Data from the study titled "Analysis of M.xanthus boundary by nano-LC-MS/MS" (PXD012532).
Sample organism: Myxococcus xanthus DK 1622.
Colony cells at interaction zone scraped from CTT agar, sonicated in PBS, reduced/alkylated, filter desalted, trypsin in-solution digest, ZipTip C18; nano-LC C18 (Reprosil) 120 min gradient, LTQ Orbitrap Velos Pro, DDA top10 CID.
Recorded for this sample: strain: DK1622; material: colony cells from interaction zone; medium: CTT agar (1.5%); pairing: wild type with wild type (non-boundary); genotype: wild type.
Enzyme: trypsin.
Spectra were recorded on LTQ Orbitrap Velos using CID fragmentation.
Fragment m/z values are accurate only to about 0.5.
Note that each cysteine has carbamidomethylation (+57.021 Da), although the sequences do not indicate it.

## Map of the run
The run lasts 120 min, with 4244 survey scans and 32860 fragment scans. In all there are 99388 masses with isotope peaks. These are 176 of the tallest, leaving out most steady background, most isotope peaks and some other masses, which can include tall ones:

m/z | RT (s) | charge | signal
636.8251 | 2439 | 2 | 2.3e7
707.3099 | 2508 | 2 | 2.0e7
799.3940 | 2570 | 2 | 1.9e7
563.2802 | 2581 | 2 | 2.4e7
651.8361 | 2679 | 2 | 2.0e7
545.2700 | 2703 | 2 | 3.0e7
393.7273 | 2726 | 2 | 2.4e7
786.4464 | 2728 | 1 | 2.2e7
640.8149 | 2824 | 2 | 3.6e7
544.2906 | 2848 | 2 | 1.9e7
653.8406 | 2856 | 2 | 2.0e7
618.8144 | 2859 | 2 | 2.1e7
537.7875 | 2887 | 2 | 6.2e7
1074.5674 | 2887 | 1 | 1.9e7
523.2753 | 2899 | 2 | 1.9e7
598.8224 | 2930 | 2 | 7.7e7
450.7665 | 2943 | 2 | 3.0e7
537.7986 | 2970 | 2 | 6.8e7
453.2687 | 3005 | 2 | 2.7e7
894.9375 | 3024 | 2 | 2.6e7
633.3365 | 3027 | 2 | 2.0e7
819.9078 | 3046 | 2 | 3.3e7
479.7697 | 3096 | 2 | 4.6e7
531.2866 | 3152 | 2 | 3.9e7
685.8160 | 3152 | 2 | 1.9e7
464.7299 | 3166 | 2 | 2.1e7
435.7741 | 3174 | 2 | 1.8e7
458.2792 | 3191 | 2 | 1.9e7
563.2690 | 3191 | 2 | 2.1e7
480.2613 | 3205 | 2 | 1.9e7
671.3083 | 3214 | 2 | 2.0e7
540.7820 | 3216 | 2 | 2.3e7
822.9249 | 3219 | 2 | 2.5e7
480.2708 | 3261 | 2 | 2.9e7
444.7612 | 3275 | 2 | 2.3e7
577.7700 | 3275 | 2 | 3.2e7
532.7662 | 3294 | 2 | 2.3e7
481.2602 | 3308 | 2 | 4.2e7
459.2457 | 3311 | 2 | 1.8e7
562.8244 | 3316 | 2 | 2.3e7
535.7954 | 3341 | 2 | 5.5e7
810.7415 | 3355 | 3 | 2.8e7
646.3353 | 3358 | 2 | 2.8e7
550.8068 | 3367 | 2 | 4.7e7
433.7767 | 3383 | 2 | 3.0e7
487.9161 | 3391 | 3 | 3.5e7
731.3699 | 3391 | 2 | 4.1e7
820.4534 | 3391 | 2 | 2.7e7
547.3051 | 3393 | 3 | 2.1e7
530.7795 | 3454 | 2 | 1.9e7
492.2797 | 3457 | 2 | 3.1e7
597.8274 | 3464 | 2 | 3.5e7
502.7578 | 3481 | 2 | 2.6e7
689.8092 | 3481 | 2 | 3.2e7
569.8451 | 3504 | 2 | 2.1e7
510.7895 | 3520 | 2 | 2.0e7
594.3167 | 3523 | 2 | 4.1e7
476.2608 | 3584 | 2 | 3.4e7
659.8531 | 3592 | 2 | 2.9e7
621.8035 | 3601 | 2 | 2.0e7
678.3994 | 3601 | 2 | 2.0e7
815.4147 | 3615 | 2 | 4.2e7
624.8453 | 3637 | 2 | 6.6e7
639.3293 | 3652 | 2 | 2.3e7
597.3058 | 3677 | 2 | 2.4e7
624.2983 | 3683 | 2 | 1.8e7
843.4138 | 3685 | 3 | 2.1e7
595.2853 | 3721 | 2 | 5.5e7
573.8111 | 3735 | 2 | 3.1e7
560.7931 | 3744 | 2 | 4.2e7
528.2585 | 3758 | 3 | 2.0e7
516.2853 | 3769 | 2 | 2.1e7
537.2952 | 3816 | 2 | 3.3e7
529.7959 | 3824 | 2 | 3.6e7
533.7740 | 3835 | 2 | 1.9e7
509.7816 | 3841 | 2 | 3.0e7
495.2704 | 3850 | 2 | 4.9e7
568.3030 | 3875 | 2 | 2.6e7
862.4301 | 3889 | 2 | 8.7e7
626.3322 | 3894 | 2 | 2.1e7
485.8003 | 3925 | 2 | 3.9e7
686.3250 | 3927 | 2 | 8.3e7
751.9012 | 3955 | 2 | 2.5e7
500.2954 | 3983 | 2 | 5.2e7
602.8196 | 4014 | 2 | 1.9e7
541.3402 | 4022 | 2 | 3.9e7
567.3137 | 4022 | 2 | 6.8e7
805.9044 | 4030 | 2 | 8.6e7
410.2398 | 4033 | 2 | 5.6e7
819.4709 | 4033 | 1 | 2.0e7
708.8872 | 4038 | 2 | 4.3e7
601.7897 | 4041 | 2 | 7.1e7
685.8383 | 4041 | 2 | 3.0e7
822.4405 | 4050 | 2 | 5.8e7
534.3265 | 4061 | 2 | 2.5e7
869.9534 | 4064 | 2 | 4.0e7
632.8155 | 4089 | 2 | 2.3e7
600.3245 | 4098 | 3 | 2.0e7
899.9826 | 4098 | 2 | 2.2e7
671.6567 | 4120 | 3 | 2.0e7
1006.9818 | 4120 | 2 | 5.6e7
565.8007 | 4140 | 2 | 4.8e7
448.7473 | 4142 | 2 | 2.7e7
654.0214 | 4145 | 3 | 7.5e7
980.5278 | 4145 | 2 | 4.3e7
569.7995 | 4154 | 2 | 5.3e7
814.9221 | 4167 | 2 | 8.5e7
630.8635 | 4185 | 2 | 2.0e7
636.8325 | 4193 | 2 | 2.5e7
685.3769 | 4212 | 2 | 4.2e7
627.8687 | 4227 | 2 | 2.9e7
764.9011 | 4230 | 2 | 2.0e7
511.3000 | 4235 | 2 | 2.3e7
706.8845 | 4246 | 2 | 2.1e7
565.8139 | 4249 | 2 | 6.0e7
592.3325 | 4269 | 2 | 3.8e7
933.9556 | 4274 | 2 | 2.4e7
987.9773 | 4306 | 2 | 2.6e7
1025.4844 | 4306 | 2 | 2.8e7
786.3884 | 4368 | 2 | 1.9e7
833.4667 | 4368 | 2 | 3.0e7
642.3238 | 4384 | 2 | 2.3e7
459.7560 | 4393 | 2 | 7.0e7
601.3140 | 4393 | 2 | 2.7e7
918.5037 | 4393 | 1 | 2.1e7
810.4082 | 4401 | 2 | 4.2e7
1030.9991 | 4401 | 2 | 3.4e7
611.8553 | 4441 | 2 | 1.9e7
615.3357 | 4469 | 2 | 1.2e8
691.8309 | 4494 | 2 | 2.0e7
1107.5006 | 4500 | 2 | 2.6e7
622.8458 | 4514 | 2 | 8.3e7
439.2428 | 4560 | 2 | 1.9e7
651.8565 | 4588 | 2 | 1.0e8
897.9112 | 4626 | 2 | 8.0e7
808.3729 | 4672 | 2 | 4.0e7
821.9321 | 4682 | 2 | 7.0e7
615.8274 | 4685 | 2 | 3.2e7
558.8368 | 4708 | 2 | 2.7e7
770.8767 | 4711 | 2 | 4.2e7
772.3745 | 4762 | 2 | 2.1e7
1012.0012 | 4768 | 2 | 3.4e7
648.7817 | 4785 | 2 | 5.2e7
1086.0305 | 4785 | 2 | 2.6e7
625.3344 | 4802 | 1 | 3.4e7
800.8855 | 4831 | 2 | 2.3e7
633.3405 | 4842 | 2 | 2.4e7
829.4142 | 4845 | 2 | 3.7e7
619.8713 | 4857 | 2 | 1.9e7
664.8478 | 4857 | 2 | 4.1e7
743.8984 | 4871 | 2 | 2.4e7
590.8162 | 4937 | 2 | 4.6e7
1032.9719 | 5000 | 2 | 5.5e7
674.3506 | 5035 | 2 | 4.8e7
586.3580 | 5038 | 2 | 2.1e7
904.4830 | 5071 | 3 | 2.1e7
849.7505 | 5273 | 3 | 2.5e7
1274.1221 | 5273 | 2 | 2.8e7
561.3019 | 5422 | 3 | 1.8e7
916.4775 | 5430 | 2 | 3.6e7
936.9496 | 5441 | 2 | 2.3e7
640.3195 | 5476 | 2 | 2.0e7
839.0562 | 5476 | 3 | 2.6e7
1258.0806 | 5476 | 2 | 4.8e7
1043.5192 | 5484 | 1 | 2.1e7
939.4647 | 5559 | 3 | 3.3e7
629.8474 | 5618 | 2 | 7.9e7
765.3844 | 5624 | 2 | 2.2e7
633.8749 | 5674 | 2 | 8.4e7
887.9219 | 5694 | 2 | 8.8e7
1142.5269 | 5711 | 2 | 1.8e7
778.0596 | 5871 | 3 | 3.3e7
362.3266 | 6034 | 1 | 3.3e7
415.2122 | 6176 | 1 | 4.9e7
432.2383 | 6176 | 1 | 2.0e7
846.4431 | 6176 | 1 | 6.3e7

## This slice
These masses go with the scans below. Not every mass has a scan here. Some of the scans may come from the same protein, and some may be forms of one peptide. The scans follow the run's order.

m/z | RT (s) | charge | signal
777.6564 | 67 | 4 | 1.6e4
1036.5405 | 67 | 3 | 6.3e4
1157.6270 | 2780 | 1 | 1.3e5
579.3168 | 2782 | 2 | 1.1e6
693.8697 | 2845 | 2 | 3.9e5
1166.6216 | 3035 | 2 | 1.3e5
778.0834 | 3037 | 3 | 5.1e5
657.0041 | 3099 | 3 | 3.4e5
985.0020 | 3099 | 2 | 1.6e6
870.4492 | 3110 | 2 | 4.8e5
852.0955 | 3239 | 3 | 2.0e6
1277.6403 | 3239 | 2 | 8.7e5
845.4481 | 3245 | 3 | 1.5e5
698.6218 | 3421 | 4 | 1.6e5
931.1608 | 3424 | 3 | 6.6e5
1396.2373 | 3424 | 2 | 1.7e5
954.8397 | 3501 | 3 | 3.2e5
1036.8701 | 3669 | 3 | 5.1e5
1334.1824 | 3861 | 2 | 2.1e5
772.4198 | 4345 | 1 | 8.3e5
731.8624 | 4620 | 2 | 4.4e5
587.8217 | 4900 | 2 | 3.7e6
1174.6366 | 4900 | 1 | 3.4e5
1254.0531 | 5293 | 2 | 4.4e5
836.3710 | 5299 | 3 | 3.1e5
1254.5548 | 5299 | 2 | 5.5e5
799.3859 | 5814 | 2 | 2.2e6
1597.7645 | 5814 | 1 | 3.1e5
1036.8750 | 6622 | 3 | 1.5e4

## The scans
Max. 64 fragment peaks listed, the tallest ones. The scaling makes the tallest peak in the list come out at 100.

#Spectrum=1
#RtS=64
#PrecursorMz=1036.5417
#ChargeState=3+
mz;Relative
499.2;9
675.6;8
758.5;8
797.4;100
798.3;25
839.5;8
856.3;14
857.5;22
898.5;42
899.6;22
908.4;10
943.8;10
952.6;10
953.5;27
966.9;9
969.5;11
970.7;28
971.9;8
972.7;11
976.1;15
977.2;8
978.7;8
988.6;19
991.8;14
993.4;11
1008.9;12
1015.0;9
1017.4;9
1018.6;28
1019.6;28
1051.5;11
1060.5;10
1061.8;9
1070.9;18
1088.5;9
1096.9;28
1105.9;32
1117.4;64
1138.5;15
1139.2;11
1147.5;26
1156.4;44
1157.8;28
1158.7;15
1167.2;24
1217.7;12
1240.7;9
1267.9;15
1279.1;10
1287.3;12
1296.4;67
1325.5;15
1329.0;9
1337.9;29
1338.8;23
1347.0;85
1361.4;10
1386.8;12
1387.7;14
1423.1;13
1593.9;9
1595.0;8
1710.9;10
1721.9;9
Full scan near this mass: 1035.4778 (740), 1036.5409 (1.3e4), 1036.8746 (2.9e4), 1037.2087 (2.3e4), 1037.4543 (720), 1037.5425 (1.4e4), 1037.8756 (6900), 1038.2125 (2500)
Fragment assignments:
mz,ion
898.5,y9
969.5,y10
1157.8,y12
1386.8,y14
1710.9,y17
856.3,y17^2
953.5,y19^2
1017.4,y20^2
1117.4,y22^2
1267.9,y25^2
1296.4,y26^2
1347.0,y27^2
988.6,b11
1593.9,b17
1721.9,b18
976.1,b20^2
1019.6,b21^2
1105.9,b23^2
1156.4,b24^2
1325.5,b28^2
952.6,y10-17
857.5,b10-18
970.7,b11-18
1096.9,b23-18^2
797.4,y8 or b17^2
899.6,y9+i
1158.7,y12+i
1595.0,b17+i
First choice: SASAVTGTTVISQGHPVQTQSTATPAGLAVNR (prob. 99%)
From: Lipoprotein (MXAN_7199, Q1CWB1)

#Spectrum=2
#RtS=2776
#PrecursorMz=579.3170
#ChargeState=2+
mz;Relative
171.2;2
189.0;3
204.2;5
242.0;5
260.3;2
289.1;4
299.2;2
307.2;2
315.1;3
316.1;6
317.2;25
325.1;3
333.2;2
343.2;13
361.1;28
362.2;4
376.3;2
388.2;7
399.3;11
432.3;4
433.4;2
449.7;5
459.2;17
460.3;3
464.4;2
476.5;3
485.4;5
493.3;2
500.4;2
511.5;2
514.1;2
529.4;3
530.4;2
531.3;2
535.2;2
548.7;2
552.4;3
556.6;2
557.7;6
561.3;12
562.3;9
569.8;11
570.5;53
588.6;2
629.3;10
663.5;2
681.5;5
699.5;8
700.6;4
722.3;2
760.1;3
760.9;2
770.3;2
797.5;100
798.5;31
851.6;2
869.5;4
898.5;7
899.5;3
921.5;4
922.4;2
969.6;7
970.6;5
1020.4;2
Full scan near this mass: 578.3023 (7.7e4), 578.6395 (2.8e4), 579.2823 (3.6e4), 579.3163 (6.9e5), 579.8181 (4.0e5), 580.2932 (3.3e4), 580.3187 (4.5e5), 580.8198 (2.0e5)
Fragment assignments:
mz,ion
289.1,y2
388.2,y3
459.2,y4
629.3,y6
797.5,y8
399.3,y8^2
898.5,y9
449.7,y9^2
969.6,y10
485.4,y10^2
189.0,b2
361.1,b4
529.4,b6
699.5,b8
770.3,b9
869.5,b10
242.0,b3-18
343.2,b4-18
681.5,b8-18
333.2,a4
570.5,precursor-18^2
362.2,b4+i
460.3,y4+i
798.5,y8+i
899.5,y9+i
970.6,y10+i
First choice: STATPAGLAVNR (prob. 99%)
From: Lipoprotein (MXAN_7199, Q1CWB1)

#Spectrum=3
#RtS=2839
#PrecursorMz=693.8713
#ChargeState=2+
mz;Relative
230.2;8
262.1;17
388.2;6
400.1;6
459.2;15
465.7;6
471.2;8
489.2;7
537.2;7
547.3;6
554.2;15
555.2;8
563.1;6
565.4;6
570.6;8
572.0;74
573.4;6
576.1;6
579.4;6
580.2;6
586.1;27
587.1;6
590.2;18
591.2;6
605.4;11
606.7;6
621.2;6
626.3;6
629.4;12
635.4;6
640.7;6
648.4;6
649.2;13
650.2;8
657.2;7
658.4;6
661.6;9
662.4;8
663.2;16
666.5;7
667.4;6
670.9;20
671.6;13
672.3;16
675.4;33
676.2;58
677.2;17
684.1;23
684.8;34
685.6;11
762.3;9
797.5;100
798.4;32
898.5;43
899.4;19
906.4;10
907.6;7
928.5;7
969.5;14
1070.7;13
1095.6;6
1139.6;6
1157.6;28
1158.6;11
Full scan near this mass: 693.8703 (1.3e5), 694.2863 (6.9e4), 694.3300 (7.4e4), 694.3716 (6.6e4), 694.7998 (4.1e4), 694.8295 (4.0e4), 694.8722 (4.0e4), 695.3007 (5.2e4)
Relative to scan 2, this peptide measures about 229.11 Da heavier. Shared peaks include that scan's y3, y4, y6, y8, y9 and y10. Shifted by that mass: that scan's b4 to 590.2 (b6 here), b8 to 928.5 (b10 here).
Fragment assignments:
mz,ion
388.2,y3
459.2,y4
629.4,y6
797.5,y8
898.5,y9
969.5,y10
1070.7,y11
1157.6,y12
579.4,y12^2
230.2,b2
489.2,b5
590.2,b6
928.5,b10
1139.6,y12-18
400.1,b4-18
471.2,b5-18
573.4,b6-17
684.8,precursor-18^2
591.2,b6+i
798.4,y8+i
899.4,y9+i
1158.6,y12+i
First choice: TQSTATPAGLAVNR (prob. 99%)
From: Lipoprotein (MXAN_7199, Q1CWB1)

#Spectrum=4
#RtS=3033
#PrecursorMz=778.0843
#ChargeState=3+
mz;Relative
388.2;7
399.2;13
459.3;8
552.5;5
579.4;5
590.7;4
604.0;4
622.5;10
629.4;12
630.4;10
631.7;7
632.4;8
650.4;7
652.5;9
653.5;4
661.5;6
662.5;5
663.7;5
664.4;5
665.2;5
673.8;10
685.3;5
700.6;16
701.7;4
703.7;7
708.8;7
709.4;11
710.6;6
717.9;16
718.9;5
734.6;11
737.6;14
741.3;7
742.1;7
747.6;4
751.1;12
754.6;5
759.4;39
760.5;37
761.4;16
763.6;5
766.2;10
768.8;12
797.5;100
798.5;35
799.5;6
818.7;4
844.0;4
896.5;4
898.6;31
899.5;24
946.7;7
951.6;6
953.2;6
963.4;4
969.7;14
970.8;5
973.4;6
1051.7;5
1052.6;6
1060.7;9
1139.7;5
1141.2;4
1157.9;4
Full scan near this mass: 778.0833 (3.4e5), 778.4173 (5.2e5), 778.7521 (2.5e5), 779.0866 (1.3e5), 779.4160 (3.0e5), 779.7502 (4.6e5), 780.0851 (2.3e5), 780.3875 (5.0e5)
Against scan 1, this peptide measures about 775.37 Da lighter. Shared peaks include scan 1's y9, y10 and y19^2. Shifted by that mass, divided by the ion's charge: scan 1's b18 to 946.7 (b9 here), b23^2 to 717.9 (b14^2 here), b24^2 to 768.8 (b15^2 here).
Fragment assignments:
mz,ion
388.2,y3
459.3,y4
629.4,y6
700.6,y7
797.5,y8
399.2,y8^2
898.6,y9
969.7,y10
953.2,y19^2
1060.7,y21^2
622.5,b6
946.7,b9
717.9,b14^2
768.8,b15^2
951.6,y10-18
1139.7,y12-18
759.4,b15-18^2
701.7,y7+i
798.5,y8+i
970.8,y10+i
First choice: VISQGHPVQTQSTATPAGLAVNR (prob. 99%)
From: Lipoprotein (MXAN_7199, Q1CWB1)

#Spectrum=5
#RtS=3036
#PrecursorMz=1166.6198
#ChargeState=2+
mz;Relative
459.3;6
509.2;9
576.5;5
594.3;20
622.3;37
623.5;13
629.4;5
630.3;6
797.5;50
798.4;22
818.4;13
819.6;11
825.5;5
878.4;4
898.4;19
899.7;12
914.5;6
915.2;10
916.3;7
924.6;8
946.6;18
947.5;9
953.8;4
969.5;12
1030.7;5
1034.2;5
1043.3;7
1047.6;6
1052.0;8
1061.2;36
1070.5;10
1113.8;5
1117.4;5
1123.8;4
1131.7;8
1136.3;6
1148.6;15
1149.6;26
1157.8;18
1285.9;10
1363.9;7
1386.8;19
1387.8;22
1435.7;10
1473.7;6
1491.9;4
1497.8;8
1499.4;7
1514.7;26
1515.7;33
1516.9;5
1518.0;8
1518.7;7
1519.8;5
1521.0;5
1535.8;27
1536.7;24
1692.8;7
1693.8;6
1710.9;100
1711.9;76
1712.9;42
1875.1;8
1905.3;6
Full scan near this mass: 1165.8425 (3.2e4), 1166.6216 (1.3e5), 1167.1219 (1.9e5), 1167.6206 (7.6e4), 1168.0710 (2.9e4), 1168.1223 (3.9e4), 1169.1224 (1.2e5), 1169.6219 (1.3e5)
The same neutral mass as scan 4, in a different charge state and at about the same time. Recurring here: scan 4's b6, b9, y4, y6, y8, y9 and y10.
Fragment assignments:
mz,ion
459.3,y4
629.4,y6
797.5,y8
898.4,y9
969.5,y10
1070.5,y11
1285.9,y13
1386.8,y14
1514.7,y15
1710.9,y17
924.6,y18^2
1117.4,y22^2
622.3,b6
818.4,b8
946.6,b9
1047.6,b10
1535.8,b15
1497.8,y15-17
1692.8,y17-18
1030.7,b10-17
1518.7,b15-17
594.3,a6
1157.8,precursor-18^2
798.4,y8+i
947.5,b9+i
1519.8,b15-17+i
1536.7,b15+i
1711.9,y17+i
First choice: VISQGHPVQTQSTATPAGLAVNR (prob. 99%)
From: Lipoprotein (MXAN_7199, Q1CWB1)

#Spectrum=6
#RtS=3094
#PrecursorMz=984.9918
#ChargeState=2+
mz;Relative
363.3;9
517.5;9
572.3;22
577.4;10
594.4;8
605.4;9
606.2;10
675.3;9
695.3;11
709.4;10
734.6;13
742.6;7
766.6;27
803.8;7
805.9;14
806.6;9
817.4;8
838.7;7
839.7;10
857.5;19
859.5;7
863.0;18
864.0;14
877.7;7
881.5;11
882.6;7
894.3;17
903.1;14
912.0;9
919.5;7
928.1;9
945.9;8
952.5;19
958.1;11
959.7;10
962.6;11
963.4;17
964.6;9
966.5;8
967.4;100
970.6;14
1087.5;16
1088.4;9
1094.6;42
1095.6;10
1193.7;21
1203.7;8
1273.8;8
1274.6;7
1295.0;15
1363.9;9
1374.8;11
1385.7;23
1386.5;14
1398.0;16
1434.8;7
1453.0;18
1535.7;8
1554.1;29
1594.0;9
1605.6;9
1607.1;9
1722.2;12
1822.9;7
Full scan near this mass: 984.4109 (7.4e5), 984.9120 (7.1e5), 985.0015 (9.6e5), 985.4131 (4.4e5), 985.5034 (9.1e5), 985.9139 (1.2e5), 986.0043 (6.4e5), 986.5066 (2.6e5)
Against scan 1, this peptide measures about 1138.63 Da lighter. Shared peaks include that scan's b17 and b18. Shifted by that mass: that scan's y17 to 572.3 (y5 here).
Fragment assignments:
mz,ion
572.3,y5
709.4,y6
766.6,y7
1094.6,y10
1193.7,y11
1295.0,y12
1453.0,y14
1554.1,y15
517.5,b6
675.3,b8
1203.7,b13
1398.0,b15
1594.0,b17
1722.2,b18
1822.9,b19
877.7,y8-17
1434.8,y14-18
857.5,b10-18
970.6,b11-18
1095.6,y10+i
First choice: SASAVTGTTVISQGHPVQTQ (prob. 90%)
From: Lipoprotein (MXAN_7199, Q1CWB1)

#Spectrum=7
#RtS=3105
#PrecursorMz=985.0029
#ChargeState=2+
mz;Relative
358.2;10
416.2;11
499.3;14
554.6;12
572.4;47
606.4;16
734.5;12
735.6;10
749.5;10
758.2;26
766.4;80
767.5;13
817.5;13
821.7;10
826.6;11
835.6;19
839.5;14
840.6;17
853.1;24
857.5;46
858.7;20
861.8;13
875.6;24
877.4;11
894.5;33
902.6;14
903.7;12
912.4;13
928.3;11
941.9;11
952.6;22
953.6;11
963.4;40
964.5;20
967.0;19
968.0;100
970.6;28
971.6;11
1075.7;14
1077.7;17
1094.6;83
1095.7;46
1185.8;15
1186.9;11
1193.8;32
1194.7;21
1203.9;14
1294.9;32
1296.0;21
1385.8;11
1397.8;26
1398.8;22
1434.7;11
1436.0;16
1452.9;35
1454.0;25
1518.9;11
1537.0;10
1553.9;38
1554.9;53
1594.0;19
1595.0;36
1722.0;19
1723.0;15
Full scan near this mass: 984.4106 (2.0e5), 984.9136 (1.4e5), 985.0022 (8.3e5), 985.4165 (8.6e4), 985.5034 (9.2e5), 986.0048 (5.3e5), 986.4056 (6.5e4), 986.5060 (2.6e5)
The same precursor as scan 6 and at about the same time. Shared peaks include scan 6's b18, y5, y7, y10, y11, y12, y14 and y15.
Fragment assignments:
mz,ion
572.4,y5
766.4,y7
894.5,y8
1094.6,y10
1193.8,y11
1294.9,y12
1452.9,y14
1553.9,y15
941.9,y19^2
416.2,b5
875.6,b10
1075.7,b12
1397.8,b15
1594.0,b17
1722.0,b18
358.2,y3-18
749.5,y7-17
877.4,y8-17
499.3,b6-18
857.5,b10-18
970.6,b11-18
1185.8,b13-18
767.5,y7+i
971.6,b11-18+i
1095.7,y10+i
1186.9,b13-18+i
1194.7,y11+i
1296.0,y12+i
1398.8,b15+i
1454.0,y14+i
1723.0,b18+i
First choice: SASAVTGTTVISQGHPVQTQ (prob. 99%)
From: Lipoprotein (MXAN_7199, Q1CWB1)

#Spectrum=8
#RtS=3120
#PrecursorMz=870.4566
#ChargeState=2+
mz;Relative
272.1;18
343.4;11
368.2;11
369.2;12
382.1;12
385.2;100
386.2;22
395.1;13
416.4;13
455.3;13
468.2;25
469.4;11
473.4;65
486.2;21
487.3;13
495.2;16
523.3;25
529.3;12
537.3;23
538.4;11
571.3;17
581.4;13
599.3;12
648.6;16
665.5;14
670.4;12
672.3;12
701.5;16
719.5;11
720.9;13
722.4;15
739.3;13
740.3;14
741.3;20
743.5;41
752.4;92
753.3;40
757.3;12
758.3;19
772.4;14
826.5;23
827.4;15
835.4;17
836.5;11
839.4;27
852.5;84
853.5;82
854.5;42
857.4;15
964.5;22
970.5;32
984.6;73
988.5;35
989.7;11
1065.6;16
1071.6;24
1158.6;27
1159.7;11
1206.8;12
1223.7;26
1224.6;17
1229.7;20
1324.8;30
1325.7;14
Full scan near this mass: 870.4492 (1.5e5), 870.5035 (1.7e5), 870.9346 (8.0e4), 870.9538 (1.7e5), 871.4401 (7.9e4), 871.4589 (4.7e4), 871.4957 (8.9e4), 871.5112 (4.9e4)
Against scan 6, the neutral mass is about 229.07 Da lighter. Shifted by that mass: that scan's y7 to 537.3 (y5 here), y11 to 964.5 (y9 here), y12 to 1065.6 (y10 here), y14 to 1223.7 (y12 here), y15 to 1324.8 (y13 here).
Fragment assignments:
mz,ion
537.3,y5
665.5,y6
752.4,y7
964.5,y9
1065.6,y10
1223.7,y12
1324.8,y13
988.5,b11
758.3,b9-18
857.4,b10-18
970.5,b11-18
753.3,y7+i
989.7,b11+i
1224.6,y12+i
1325.7,y13+i
First choice: SASAVTGTTVISQGHPVQ (prob. 99%)
From: Lipoprotein (MXAN_7199, Q1CWB1)

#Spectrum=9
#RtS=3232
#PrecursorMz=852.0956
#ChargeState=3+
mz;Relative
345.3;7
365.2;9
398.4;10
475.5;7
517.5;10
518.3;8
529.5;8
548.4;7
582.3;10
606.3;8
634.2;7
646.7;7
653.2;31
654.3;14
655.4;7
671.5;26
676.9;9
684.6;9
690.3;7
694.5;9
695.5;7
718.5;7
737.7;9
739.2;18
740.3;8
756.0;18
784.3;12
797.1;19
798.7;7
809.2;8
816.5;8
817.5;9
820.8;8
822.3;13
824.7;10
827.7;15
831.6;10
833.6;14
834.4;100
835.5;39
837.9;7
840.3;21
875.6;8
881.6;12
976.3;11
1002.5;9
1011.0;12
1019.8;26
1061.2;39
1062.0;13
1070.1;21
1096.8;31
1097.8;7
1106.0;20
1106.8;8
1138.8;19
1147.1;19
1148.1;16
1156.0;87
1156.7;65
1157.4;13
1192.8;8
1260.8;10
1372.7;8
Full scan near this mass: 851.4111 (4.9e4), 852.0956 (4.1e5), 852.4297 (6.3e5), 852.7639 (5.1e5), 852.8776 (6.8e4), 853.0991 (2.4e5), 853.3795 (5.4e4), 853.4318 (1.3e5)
Compared with scan 1, this peptide measures about 553.34 Da lighter. Recurring here: that scan's b20^2, b23^2 and b24^2. Shifted by that mass, divided by the ion's charge: that scan's y9 to 345.3 (y4 here), y14 to 833.6 (y9 here), y17 to 1157.4 (y12 here), y22^2 to 840.3 (y17^2 here).
Fragment assignments:
mz,ion
345.3,y4
833.6,y9
1157.4,y12
784.3,y16^2
840.3,y17^2
875.6,b10
1260.8,b14
976.3,b20^2
1106.0,b23^2
1156.0,b24^2
816.5,y9-17
831.6,y17-18^2
690.3,b15-18^2
1096.8,b23-18^2
517.5,y6 or b6
1019.8,y21^2 or b21^2
1061.2,b22-18^2 or y22-18^2
1070.1,y22^2 or b22^2
First choice: SASAVTGTTVISQGHPVQTQSTATPAG (prob. 99%)
From: Lipoprotein (MXAN_7199, Q1CWB1)

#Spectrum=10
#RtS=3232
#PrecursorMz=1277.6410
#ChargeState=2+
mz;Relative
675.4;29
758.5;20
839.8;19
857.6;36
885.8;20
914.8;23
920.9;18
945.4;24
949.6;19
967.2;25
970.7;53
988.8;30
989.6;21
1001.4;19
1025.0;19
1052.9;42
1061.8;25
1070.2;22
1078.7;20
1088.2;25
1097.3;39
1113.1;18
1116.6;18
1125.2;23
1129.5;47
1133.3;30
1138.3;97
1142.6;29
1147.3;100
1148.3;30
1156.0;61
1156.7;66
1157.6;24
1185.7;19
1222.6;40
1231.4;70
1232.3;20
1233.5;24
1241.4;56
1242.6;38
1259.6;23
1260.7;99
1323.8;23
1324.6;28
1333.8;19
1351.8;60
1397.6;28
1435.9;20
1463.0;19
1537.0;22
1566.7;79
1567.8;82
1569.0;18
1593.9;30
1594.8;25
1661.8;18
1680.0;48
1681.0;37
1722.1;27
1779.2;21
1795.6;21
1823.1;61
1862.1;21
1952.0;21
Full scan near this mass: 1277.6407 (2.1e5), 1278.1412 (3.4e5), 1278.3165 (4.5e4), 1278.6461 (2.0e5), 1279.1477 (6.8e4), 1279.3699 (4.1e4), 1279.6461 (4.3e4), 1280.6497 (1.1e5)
Relative to scan 1, this peptide measures about 553.34 Da lighter. The peaks in common include scan 1's b11, b17 and b18.
Fragment assignments:
mz,ion
1351.8,y14
1566.7,y16
1680.0,y17
1779.2,y18
675.4,b8
988.8,b11
1260.7,b14
1397.6,b15
1593.9,b17
1722.1,b18
1823.1,b19
1333.8,y14-18
1661.8,y17-18
1862.1,y19-18
758.5,b9-18
857.6,b10-18
970.7,b11-18
1185.7,b13-18
1070.2,y22^2 or b22^2
989.6,b11+i
1567.8,y16+i
1594.8,b17+i
1681.0,y17+i
First choice: SASAVTGTTVISQGHPVQTQSTATPAG (prob. 90%)
From: Lipoprotein (MXAN_7199, Q1CWB1)

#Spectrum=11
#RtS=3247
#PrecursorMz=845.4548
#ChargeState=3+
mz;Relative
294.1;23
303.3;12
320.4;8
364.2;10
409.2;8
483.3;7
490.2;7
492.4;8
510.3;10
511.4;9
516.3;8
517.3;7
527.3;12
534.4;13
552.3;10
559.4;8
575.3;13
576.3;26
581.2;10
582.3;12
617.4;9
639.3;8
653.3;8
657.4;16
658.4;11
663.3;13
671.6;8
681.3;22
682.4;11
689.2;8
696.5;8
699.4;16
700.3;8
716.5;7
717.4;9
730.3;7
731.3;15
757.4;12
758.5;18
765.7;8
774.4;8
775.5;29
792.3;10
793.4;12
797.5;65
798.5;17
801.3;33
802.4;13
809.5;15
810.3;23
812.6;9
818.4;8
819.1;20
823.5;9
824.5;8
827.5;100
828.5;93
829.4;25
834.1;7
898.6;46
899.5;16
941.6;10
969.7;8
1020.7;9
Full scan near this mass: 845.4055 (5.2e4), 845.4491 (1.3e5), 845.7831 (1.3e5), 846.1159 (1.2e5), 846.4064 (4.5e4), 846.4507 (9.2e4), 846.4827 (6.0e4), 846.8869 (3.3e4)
Fragment assignments:
mz,ion
797.5,y8
898.6,y9
969.7,y10
1020.7,b10
689.2,b13^2
819.1,b16^2
774.4,b15-18^2
798.5,y8+i
899.5,y9+i
First choice: TTVISQGHPVQTQSTATPAGLAVNR (prob. 45%)
From: Lipoprotein (MXAN_7199, Q1CWB1), if the peptide is right

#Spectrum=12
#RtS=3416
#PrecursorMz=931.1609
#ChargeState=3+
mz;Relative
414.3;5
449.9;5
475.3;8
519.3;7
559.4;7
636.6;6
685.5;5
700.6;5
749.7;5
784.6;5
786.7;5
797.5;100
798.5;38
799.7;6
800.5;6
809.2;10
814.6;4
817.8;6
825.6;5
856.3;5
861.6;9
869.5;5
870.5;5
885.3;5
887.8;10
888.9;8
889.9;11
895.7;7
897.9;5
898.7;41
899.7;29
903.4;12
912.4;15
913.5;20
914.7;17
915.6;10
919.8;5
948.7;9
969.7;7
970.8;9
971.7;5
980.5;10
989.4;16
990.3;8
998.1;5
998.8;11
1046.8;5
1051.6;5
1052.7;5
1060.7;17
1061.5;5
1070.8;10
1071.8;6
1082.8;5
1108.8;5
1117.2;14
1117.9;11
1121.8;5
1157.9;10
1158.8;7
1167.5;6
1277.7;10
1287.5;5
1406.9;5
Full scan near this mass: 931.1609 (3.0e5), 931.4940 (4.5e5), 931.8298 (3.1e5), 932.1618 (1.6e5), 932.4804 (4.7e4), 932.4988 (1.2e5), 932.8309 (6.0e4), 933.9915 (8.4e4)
Against scan 1, the neutral mass is about 316.14 Da lighter. The peaks in common include that scan's y9, y10, y12, y17^2 and y22^2. Shifted by that mass, divided by the ion's charge: scan 1's b17 to 1277.7 (b13 here), b21^2 to 861.6 (b17^2 here), b24^2 to 998.1 (b20^2 here), y14 to 1070.8 (y11 here).
Fragment assignments:
mz,ion
700.6,y7
797.5,y8
898.7,y9
449.9,y9^2
969.7,y10
1070.8,y11
1157.9,y12
856.3,y17^2
1060.7,y21^2
1117.2,y22^2
559.4,b6
887.8,b9
1277.7,b13
861.6,b17^2
912.4,b18^2
998.1,b20^2
1046.8,b21^2
1052.7,y11-18
809.2,b16-18^2
903.4,b18-18^2
989.4,b20-18^2
798.5,y8+i
899.7,y9+i
1071.8,y11+i
1158.8,y12+i
First choice: VTGTTVISQGHPVQTQSTATPAGLAVNR (prob. 90%)
From: Lipoprotein (MXAN_7199, Q1CWB1)

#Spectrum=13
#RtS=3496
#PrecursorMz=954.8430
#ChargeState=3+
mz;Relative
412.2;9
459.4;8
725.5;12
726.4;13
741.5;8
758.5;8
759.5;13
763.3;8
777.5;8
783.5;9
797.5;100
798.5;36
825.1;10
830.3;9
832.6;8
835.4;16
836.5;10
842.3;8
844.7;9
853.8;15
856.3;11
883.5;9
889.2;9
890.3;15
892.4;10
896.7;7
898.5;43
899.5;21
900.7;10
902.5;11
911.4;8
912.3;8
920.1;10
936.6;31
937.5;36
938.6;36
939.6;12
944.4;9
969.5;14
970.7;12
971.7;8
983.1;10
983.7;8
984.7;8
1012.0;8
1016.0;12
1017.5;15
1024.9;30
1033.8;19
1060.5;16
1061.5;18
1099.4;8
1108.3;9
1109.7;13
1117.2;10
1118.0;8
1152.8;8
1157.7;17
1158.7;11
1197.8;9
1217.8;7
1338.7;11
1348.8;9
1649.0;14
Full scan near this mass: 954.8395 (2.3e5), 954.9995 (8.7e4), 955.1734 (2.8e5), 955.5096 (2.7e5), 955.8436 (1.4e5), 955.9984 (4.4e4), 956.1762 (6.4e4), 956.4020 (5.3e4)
Relative to scan 12, this peptide measures about 71.05 Da heavier. Recurring here: scan 12's y8, y9, y10, y12, y17^2, y21^2 and y22^2. Shifted by that mass, divided by the ion's charge: that scan's b13 to 1348.8 (b14 here), b20^2 to 1033.8 (b21^2 here).
Fragment assignments:
mz,ion
459.4,y4
797.5,y8
898.5,y9
969.5,y10
1157.7,y12
856.3,y17^2
1017.5,y20^2
1060.5,y21^2
1117.2,y22^2
830.3,b9
1152.8,b12
1348.8,b14
853.8,b17^2
983.1,b20^2
1033.8,b21^2
412.2,b5-18
725.5,b8-18
844.7,b17-18^2
938.6,b19-18^2
798.5,y8+i
899.5,y9+i
1158.7,y12+i
First choice: AVTGTTVISQGHPVQTQSTATPAGLAVNR (prob. 90%)
From: Lipoprotein (MXAN_7199, Q1CWB1)

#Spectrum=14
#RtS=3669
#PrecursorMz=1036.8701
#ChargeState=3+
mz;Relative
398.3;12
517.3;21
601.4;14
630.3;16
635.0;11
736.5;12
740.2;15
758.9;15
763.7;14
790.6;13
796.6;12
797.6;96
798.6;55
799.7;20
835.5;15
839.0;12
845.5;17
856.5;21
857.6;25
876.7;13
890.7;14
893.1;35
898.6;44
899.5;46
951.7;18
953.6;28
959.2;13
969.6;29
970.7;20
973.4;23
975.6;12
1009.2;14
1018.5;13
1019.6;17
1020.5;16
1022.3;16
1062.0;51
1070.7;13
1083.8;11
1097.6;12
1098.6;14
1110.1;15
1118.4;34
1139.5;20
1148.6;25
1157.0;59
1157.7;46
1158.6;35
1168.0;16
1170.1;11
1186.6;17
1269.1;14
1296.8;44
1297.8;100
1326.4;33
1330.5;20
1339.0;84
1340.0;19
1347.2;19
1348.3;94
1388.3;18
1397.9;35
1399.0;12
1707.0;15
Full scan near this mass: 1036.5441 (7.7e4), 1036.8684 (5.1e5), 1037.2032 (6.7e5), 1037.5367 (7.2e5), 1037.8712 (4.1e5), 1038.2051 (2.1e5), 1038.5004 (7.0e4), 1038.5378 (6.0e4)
Relative to scan 1, this peptide measures about 0.99 Da heavier. Shared peaks include scan 1's y9, y10, y12, y17^2, y19^2, y26^2 and y27^2.
Fragment assignments:
mz,ion
898.6,y9
969.6,y10
1157.7,y12
856.5,y17^2
953.6,y19^2
1296.8,y26^2
1347.2,y27^2
517.3,b6
1397.9,b15
1157.0,b24^2
1269.1,b27^2
398.3,b5-18
857.6,b10-18
1186.6,b13-17
797.6,y8 or b17^2
1070.7,y11 or b22^2
970.7,y10+i
1158.6,y12+i
1399.0,b15+i
First choice: SASAVTGTTVISQGHPVQ[+0.9840]TQSTATPAGLAVNR (prob. 55%); alternatively SASAVTGTTVISQGHPVQTQ[+0.9840]STATPAGLAVNR (prob. 30%)
From: Lipoprotein (MXAN_7199, Q1CWB1)

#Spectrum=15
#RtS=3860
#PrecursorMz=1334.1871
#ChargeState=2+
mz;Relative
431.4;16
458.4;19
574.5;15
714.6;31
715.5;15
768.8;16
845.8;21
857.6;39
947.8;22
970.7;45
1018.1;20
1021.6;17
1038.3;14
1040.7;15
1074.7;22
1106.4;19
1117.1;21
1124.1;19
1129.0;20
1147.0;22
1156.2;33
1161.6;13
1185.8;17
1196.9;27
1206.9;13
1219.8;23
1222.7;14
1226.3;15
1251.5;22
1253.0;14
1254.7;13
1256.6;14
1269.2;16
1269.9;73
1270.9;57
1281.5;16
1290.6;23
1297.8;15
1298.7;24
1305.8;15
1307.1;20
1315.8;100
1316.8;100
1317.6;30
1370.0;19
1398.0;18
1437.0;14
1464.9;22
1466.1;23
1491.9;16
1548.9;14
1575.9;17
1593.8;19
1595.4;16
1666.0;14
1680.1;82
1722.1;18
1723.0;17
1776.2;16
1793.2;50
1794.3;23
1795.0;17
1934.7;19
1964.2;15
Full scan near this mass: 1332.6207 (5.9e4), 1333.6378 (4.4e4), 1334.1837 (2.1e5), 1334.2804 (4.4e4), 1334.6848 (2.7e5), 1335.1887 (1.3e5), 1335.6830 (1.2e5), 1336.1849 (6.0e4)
Compared with scan 10, this peptide measures about 113.09 Da heavier. The peaks in common include that scan's b15 and b18. Shifted by that mass: scan 10's y14 to 1464.9 (y15 here), y16 to 1680.1 (y17 here), y17 to 1793.2 (y18 here).
Fragment assignments:
mz,ion
458.4,y5
845.8,y9
1074.7,y11
1464.9,y15
1680.1,y17
1793.2,y18
574.5,b7
1398.0,b15
1722.1,b18
1156.2,b24^2
1253.0,y13-18
857.6,b10-18
970.7,b11-18
1185.8,b13-18
1370.0,a15
1575.9,b17-18 or y16-17
1723.0,b18+i
1794.3,y18+i
First choice: SASAVTGTTVISQGHPVQTQSTATPAGL (prob. 85%)
From: Lipoprotein (MXAN_7199, Q1CWB1)

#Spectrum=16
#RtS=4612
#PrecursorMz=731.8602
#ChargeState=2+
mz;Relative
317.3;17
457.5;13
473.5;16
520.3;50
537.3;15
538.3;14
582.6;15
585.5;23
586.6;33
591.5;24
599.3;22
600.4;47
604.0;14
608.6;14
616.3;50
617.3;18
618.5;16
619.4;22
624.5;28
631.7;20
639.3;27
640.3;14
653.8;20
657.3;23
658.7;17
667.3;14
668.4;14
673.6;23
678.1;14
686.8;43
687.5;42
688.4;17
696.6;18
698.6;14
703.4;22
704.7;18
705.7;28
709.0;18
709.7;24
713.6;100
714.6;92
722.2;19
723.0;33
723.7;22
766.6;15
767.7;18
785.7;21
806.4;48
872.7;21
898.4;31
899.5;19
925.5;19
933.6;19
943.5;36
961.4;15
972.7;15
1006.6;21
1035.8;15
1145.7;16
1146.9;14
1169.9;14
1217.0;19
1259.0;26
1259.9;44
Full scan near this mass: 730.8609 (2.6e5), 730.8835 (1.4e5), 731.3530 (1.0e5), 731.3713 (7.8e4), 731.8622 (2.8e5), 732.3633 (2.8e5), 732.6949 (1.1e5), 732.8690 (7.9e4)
Fragment assignments:
mz,ion
520.3,y4
591.5,y5
806.4,y7
1006.6,y9
457.5,b5
657.3,b7
872.7,b9
943.5,b10
639.3,b7-18
925.5,b10-18
723.0,precursor-18^2
640.3,b7-18+i
First choice: NISAASITNAPEQF (prob. 85%)
From: Lipoprotein (MXAN_7199, Q1CWB1)

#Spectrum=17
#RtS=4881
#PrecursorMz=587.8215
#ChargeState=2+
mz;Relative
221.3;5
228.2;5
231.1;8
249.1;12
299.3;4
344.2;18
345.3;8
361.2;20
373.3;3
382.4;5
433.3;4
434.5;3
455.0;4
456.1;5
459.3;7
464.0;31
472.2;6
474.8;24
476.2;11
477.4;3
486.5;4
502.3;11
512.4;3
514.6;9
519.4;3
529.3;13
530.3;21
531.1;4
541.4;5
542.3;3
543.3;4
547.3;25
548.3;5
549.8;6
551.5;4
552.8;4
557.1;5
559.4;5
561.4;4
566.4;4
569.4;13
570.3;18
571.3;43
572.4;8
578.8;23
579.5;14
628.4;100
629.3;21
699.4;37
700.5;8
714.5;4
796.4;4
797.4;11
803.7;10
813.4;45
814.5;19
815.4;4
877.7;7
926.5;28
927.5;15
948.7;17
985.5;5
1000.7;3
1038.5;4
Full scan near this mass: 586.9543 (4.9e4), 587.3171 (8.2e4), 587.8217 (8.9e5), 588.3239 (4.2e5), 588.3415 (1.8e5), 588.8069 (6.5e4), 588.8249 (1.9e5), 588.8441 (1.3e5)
Fragment assignments:
mz,ion
361.2,y2
571.3,y4
628.4,y5
699.4,y6
813.4,y7
926.5,y8
464.0,y8^2
249.1,b2
476.2,b4
547.3,b5
1000.7,b9
231.1,b2-18
459.3,b4-17
529.3,b5-18
530.3,b5-17
797.4,b8-17
221.3,a2
344.2,b3-18 or y2-17
578.8,precursor-18^2
477.4,b4+i
548.3,b5+i
572.4,y4+i
629.3,y5+i
700.5,y6+i
927.5,y8+i
First choice: FTLNAGPIWR (prob. 99%)
From: Lipoprotein (MXAN_7199, Q1CWB1)

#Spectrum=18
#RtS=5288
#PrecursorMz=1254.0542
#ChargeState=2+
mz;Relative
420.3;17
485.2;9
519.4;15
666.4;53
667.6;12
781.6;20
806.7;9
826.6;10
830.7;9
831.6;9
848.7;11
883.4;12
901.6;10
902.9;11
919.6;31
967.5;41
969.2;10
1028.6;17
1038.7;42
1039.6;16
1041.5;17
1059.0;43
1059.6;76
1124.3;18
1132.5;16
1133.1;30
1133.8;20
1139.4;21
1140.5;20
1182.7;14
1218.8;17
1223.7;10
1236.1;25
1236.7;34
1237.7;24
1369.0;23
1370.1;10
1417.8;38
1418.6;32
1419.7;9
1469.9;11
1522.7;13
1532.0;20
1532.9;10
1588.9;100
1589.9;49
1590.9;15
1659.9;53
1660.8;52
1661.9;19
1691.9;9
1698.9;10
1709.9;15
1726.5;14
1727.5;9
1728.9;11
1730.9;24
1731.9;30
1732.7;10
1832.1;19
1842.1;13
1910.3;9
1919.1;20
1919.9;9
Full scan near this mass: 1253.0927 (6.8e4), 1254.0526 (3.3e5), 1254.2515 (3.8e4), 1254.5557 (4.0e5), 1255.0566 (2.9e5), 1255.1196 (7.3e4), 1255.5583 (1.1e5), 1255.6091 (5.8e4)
Fragment assignments:
mz,ion
420.3,y4
519.4,y5
666.4,y6
781.6,y7
967.5,y8
1038.7,y9
1417.8,y12
1588.9,y14
1659.9,y15
1730.9,y16
1832.1,y17
1919.1,y18
1059.0,y20^2
848.7,b8
919.6,b9
1469.9,b14
1842.1,b17
831.6,b8-17
901.6,b9-18
1522.7,b15-18
1709.9,b16-17
1698.9,a16
830.7,y15^2 or b8-18
1236.7,b12-17 or y11-18
667.6,y6+i
1039.6,y9+i
1589.9,y14+i
1660.8,y15+i
1731.9,y16+i
1919.9,y18+i
First choice: DQFPTSTAAGNYDTAWDFVGESK (prob. 99%)
From: Lipoprotein (MXAN_7199, Q1CWB1)

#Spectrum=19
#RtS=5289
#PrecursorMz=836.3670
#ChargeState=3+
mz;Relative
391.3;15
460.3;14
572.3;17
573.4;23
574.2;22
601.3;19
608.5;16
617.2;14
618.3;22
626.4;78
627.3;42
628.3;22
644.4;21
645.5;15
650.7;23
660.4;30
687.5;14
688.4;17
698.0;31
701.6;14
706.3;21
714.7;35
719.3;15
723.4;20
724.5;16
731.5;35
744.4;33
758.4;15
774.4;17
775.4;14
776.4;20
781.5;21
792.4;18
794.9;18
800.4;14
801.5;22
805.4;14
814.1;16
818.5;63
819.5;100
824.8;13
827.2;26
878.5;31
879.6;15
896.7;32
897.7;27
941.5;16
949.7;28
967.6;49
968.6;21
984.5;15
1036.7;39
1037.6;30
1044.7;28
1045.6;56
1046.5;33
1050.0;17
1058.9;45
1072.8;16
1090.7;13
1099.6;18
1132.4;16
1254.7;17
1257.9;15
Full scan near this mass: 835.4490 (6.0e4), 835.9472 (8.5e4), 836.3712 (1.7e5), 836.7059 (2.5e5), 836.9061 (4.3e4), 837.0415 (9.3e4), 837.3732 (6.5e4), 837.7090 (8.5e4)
The same neutral mass as scan 18, at another charge and at about the same time. Shared peaks include that scan's y7, y8 and y20^2.
Fragment assignments:
mz,ion
781.5,y7
967.6,y8
1254.7,y11
794.9,y14^2
1058.9,y20^2
1044.7,b19^2
572.3,b5-17
391.3,b3 or y7^2
460.3,a4 or b9^2
968.6,y8+i
First choice: DQFPTSTAAGNYDTAWDFVGESK (prob. 90%)
From: Lipoprotein (MXAN_7199, Q1CWB1)

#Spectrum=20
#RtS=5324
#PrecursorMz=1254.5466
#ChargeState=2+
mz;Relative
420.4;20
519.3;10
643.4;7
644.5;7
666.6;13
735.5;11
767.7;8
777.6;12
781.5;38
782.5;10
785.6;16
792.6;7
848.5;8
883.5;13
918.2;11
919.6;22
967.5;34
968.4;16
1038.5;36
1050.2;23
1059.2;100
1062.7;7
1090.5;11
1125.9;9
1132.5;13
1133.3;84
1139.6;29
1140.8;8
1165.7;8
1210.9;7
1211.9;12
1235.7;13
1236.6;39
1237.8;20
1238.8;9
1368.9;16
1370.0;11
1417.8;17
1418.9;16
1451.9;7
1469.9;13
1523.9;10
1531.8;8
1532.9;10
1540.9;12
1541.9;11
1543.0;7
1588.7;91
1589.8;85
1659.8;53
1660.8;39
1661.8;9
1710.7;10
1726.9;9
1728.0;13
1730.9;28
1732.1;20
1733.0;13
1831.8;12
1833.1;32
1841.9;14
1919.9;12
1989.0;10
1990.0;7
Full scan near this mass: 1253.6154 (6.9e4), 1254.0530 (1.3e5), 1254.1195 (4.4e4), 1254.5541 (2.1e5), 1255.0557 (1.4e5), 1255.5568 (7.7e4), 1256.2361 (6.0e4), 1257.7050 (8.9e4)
Fragment assignments:
mz,ion
420.4,y4
519.3,y5
666.6,y6
781.5,y7
967.5,y8
1038.5,y9
1139.6,y10
1417.8,y12
1531.8,y13
1588.7,y14
1659.8,y15
1730.9,y16
1831.8,y17
1059.2,y20^2
1132.5,y21^2
777.6,b7
848.5,b8
919.6,b9
1090.5,b11
1469.9,b14
1540.9,b15
1726.9,b16
1841.9,b17
1989.0,b18
1050.2,y20-18^2
1235.7,b12-18
1451.9,b14-18
1062.7,a11
1236.6,b12-17 or y11-18
782.5,y7+i
968.4,y8+i
1140.8,y10+i
1418.9,y12+i
1541.9,b15+i
1589.8,y14+i
1660.8,y15+i
1990.0,b18+i
First choice: DQFPTSTAAGNYDTAWDFVGESK as its M+1 isotope (prob. 90%)
From: Lipoprotein (MXAN_7199, Q1CWB1)

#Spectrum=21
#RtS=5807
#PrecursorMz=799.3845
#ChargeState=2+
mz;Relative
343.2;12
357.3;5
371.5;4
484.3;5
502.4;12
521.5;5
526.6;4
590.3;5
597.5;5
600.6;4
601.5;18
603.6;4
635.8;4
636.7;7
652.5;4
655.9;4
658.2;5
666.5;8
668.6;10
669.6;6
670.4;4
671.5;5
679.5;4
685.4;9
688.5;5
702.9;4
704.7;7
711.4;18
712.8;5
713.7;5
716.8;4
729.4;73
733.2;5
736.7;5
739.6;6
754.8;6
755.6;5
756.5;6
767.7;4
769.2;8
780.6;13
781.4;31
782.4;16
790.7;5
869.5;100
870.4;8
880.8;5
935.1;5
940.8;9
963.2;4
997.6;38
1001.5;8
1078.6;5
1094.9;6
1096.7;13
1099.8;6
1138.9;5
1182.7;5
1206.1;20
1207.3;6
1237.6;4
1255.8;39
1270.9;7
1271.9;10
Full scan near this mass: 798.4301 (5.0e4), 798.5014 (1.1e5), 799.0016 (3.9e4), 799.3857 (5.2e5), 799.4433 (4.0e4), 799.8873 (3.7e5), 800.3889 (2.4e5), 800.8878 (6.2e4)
Fragment assignments:
mz,ion
343.2,y3
685.4,y6
869.5,y8
940.8,y9
997.6,y10
1096.7,y11
502.4,b4
601.5,b5
729.4,b7
1099.8,b10
1255.8,b12
1078.6,y11-18
484.3,b4-18
711.4,b7-18
1237.6,b12-18
870.4,y8+i
First choice: EDWAVGAPSWGVPNL (prob. 99%)
From: Lipoprotein (MXAN_7199, Q1CWB1)

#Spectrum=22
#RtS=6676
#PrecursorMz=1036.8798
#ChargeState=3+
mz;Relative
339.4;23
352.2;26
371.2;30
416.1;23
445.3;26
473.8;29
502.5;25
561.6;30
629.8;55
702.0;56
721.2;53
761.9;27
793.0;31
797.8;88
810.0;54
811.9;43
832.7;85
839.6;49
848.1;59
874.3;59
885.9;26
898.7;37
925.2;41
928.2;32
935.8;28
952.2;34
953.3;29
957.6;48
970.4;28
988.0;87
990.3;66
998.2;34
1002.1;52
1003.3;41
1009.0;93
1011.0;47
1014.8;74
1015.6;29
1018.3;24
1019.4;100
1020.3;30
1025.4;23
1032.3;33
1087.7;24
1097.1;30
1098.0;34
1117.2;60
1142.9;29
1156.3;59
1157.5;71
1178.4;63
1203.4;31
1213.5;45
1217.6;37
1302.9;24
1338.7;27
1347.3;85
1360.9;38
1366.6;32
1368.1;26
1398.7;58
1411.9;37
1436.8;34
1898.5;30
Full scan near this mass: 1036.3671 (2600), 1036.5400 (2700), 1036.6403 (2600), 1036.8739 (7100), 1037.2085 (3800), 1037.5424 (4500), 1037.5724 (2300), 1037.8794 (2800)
Fragment assignments:
mz,ion
898.7,y9
1157.5,y12
1117.2,y22^2
1217.6,y24^2
811.9,y24^3
416.1,b5
1019.4,b21^2
1156.3,b24^2
1360.9,b29^2
371.2,y3-17
797.8,b17^2 or y8
First choice: SASAVTGTTVISQGHPVQTQSTATPAGLAVNR as its M+1 isotope (prob. 35%); alternatively SASAVTGTTVISQGHPVQ[+0.9840]TQSTATPAGLAVNR (prob. 25%); alternatively SASAVTGTTVISQGHPVQTQ[+0.9840]STATPAGLAVNR (prob. 15%); alternatively SASAVTGTTVISQ[+0.9840]GHPVQTQSTATPAGLAVNR (prob. 10%)
From: Lipoprotein (MXAN_7199, Q1CWB1)

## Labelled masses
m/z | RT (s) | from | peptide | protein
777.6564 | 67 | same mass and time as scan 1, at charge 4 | SASAVTGTTVISQGHPVQTQSTATPAGLAVNR | Lipoprotein (Q1CWB1)
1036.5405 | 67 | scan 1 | SASAVTGTTVISQGHPVQTQSTATPAGLAVNR | Lipoprotein (Q1CWB1)
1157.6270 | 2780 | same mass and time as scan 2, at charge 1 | STATPAGLAVNR | Lipoprotein (Q1CWB1)
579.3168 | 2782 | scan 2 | STATPAGLAVNR | Lipoprotein (Q1CWB1)
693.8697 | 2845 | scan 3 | TQSTATPAGLAVNR | Lipoprotein (Q1CWB1)
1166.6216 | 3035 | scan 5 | VISQGHPVQTQSTATPAGLAVNR | Lipoprotein (Q1CWB1)
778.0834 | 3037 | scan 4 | VISQGHPVQTQSTATPAGLAVNR | Lipoprotein (Q1CWB1)
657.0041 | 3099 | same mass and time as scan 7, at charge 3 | SASAVTGTTVISQGHPVQTQ | Lipoprotein (Q1CWB1)
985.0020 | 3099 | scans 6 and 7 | SASAVTGTTVISQGHPVQTQ | Lipoprotein (Q1CWB1)
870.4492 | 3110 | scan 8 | SASAVTGTTVISQGHPVQ | Lipoprotein (Q1CWB1)
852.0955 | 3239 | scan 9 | SASAVTGTTVISQGHPVQTQSTATPAG | Lipoprotein (Q1CWB1)
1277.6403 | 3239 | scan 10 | SASAVTGTTVISQGHPVQTQSTATPAG | Lipoprotein (Q1CWB1)
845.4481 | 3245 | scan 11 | TTVISQGHPVQTQSTATPAGLAVNR (only a guess) | Lipoprotein (Q1CWB1), if the peptide is right
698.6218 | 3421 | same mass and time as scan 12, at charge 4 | VTGTTVISQGHPVQTQSTATPAGLAVNR | Lipoprotein (Q1CWB1)
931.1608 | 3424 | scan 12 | VTGTTVISQGHPVQTQSTATPAGLAVNR | Lipoprotein (Q1CWB1)
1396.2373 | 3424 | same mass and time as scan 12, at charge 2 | VTGTTVISQGHPVQTQSTATPAGLAVNR | Lipoprotein (Q1CWB1)
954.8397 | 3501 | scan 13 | AVTGTTVISQGHPVQTQSTATPAGLAVNR | Lipoprotein (Q1CWB1)
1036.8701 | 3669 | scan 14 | SASAVTGTTVISQGHPVQ[+0.9840]TQSTATPAGLAVNR (site uncertain) | Lipoprotein (Q1CWB1)
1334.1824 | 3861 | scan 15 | SASAVTGTTVISQGHPVQTQSTATPAGL | Lipoprotein (Q1CWB1)
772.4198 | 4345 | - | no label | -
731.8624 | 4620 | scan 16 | NISAASITNAPEQF | Lipoprotein (Q1CWB1)
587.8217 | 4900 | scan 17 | FTLNAGPIWR | Lipoprotein (Q1CWB1)
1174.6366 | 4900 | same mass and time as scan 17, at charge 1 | FTLNAGPIWR | Lipoprotein (Q1CWB1)
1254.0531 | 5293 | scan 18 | DQFPTSTAAGNYDTAWDFVGESK | Lipoprotein (Q1CWB1)
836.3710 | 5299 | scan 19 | DQFPTSTAAGNYDTAWDFVGESK | Lipoprotein (Q1CWB1)
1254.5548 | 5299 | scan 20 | DQFPTSTAAGNYDTAWDFVGESK as its M+1 isotope | Lipoprotein (Q1CWB1)
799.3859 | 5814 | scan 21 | EDWAVGAPSWGVPNL | Lipoprotein (Q1CWB1)
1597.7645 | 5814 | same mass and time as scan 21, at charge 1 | EDWAVGAPSWGVPNL | Lipoprotein (Q1CWB1)
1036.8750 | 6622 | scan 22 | SASAVTGTTVISQGHPVQTQSTATPAGLAVNR as its M+1 isotope (modification uncertain) | Lipoprotein (Q1CWB1)

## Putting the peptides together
- Scans 1, 2, 3, 4, 5, 6, 7, 8, 9, 10, 12, 13, 14, 15, 16, 17, 18, 19, 20, 21 and 22: 14 peptides of Lipoprotein (MXAN_7199, Q1CWB1). These scans cover residues 203-234, 308-317, 360-373, 511-533 and 635-649 of its 649 residues. Scan 11 may belong here too.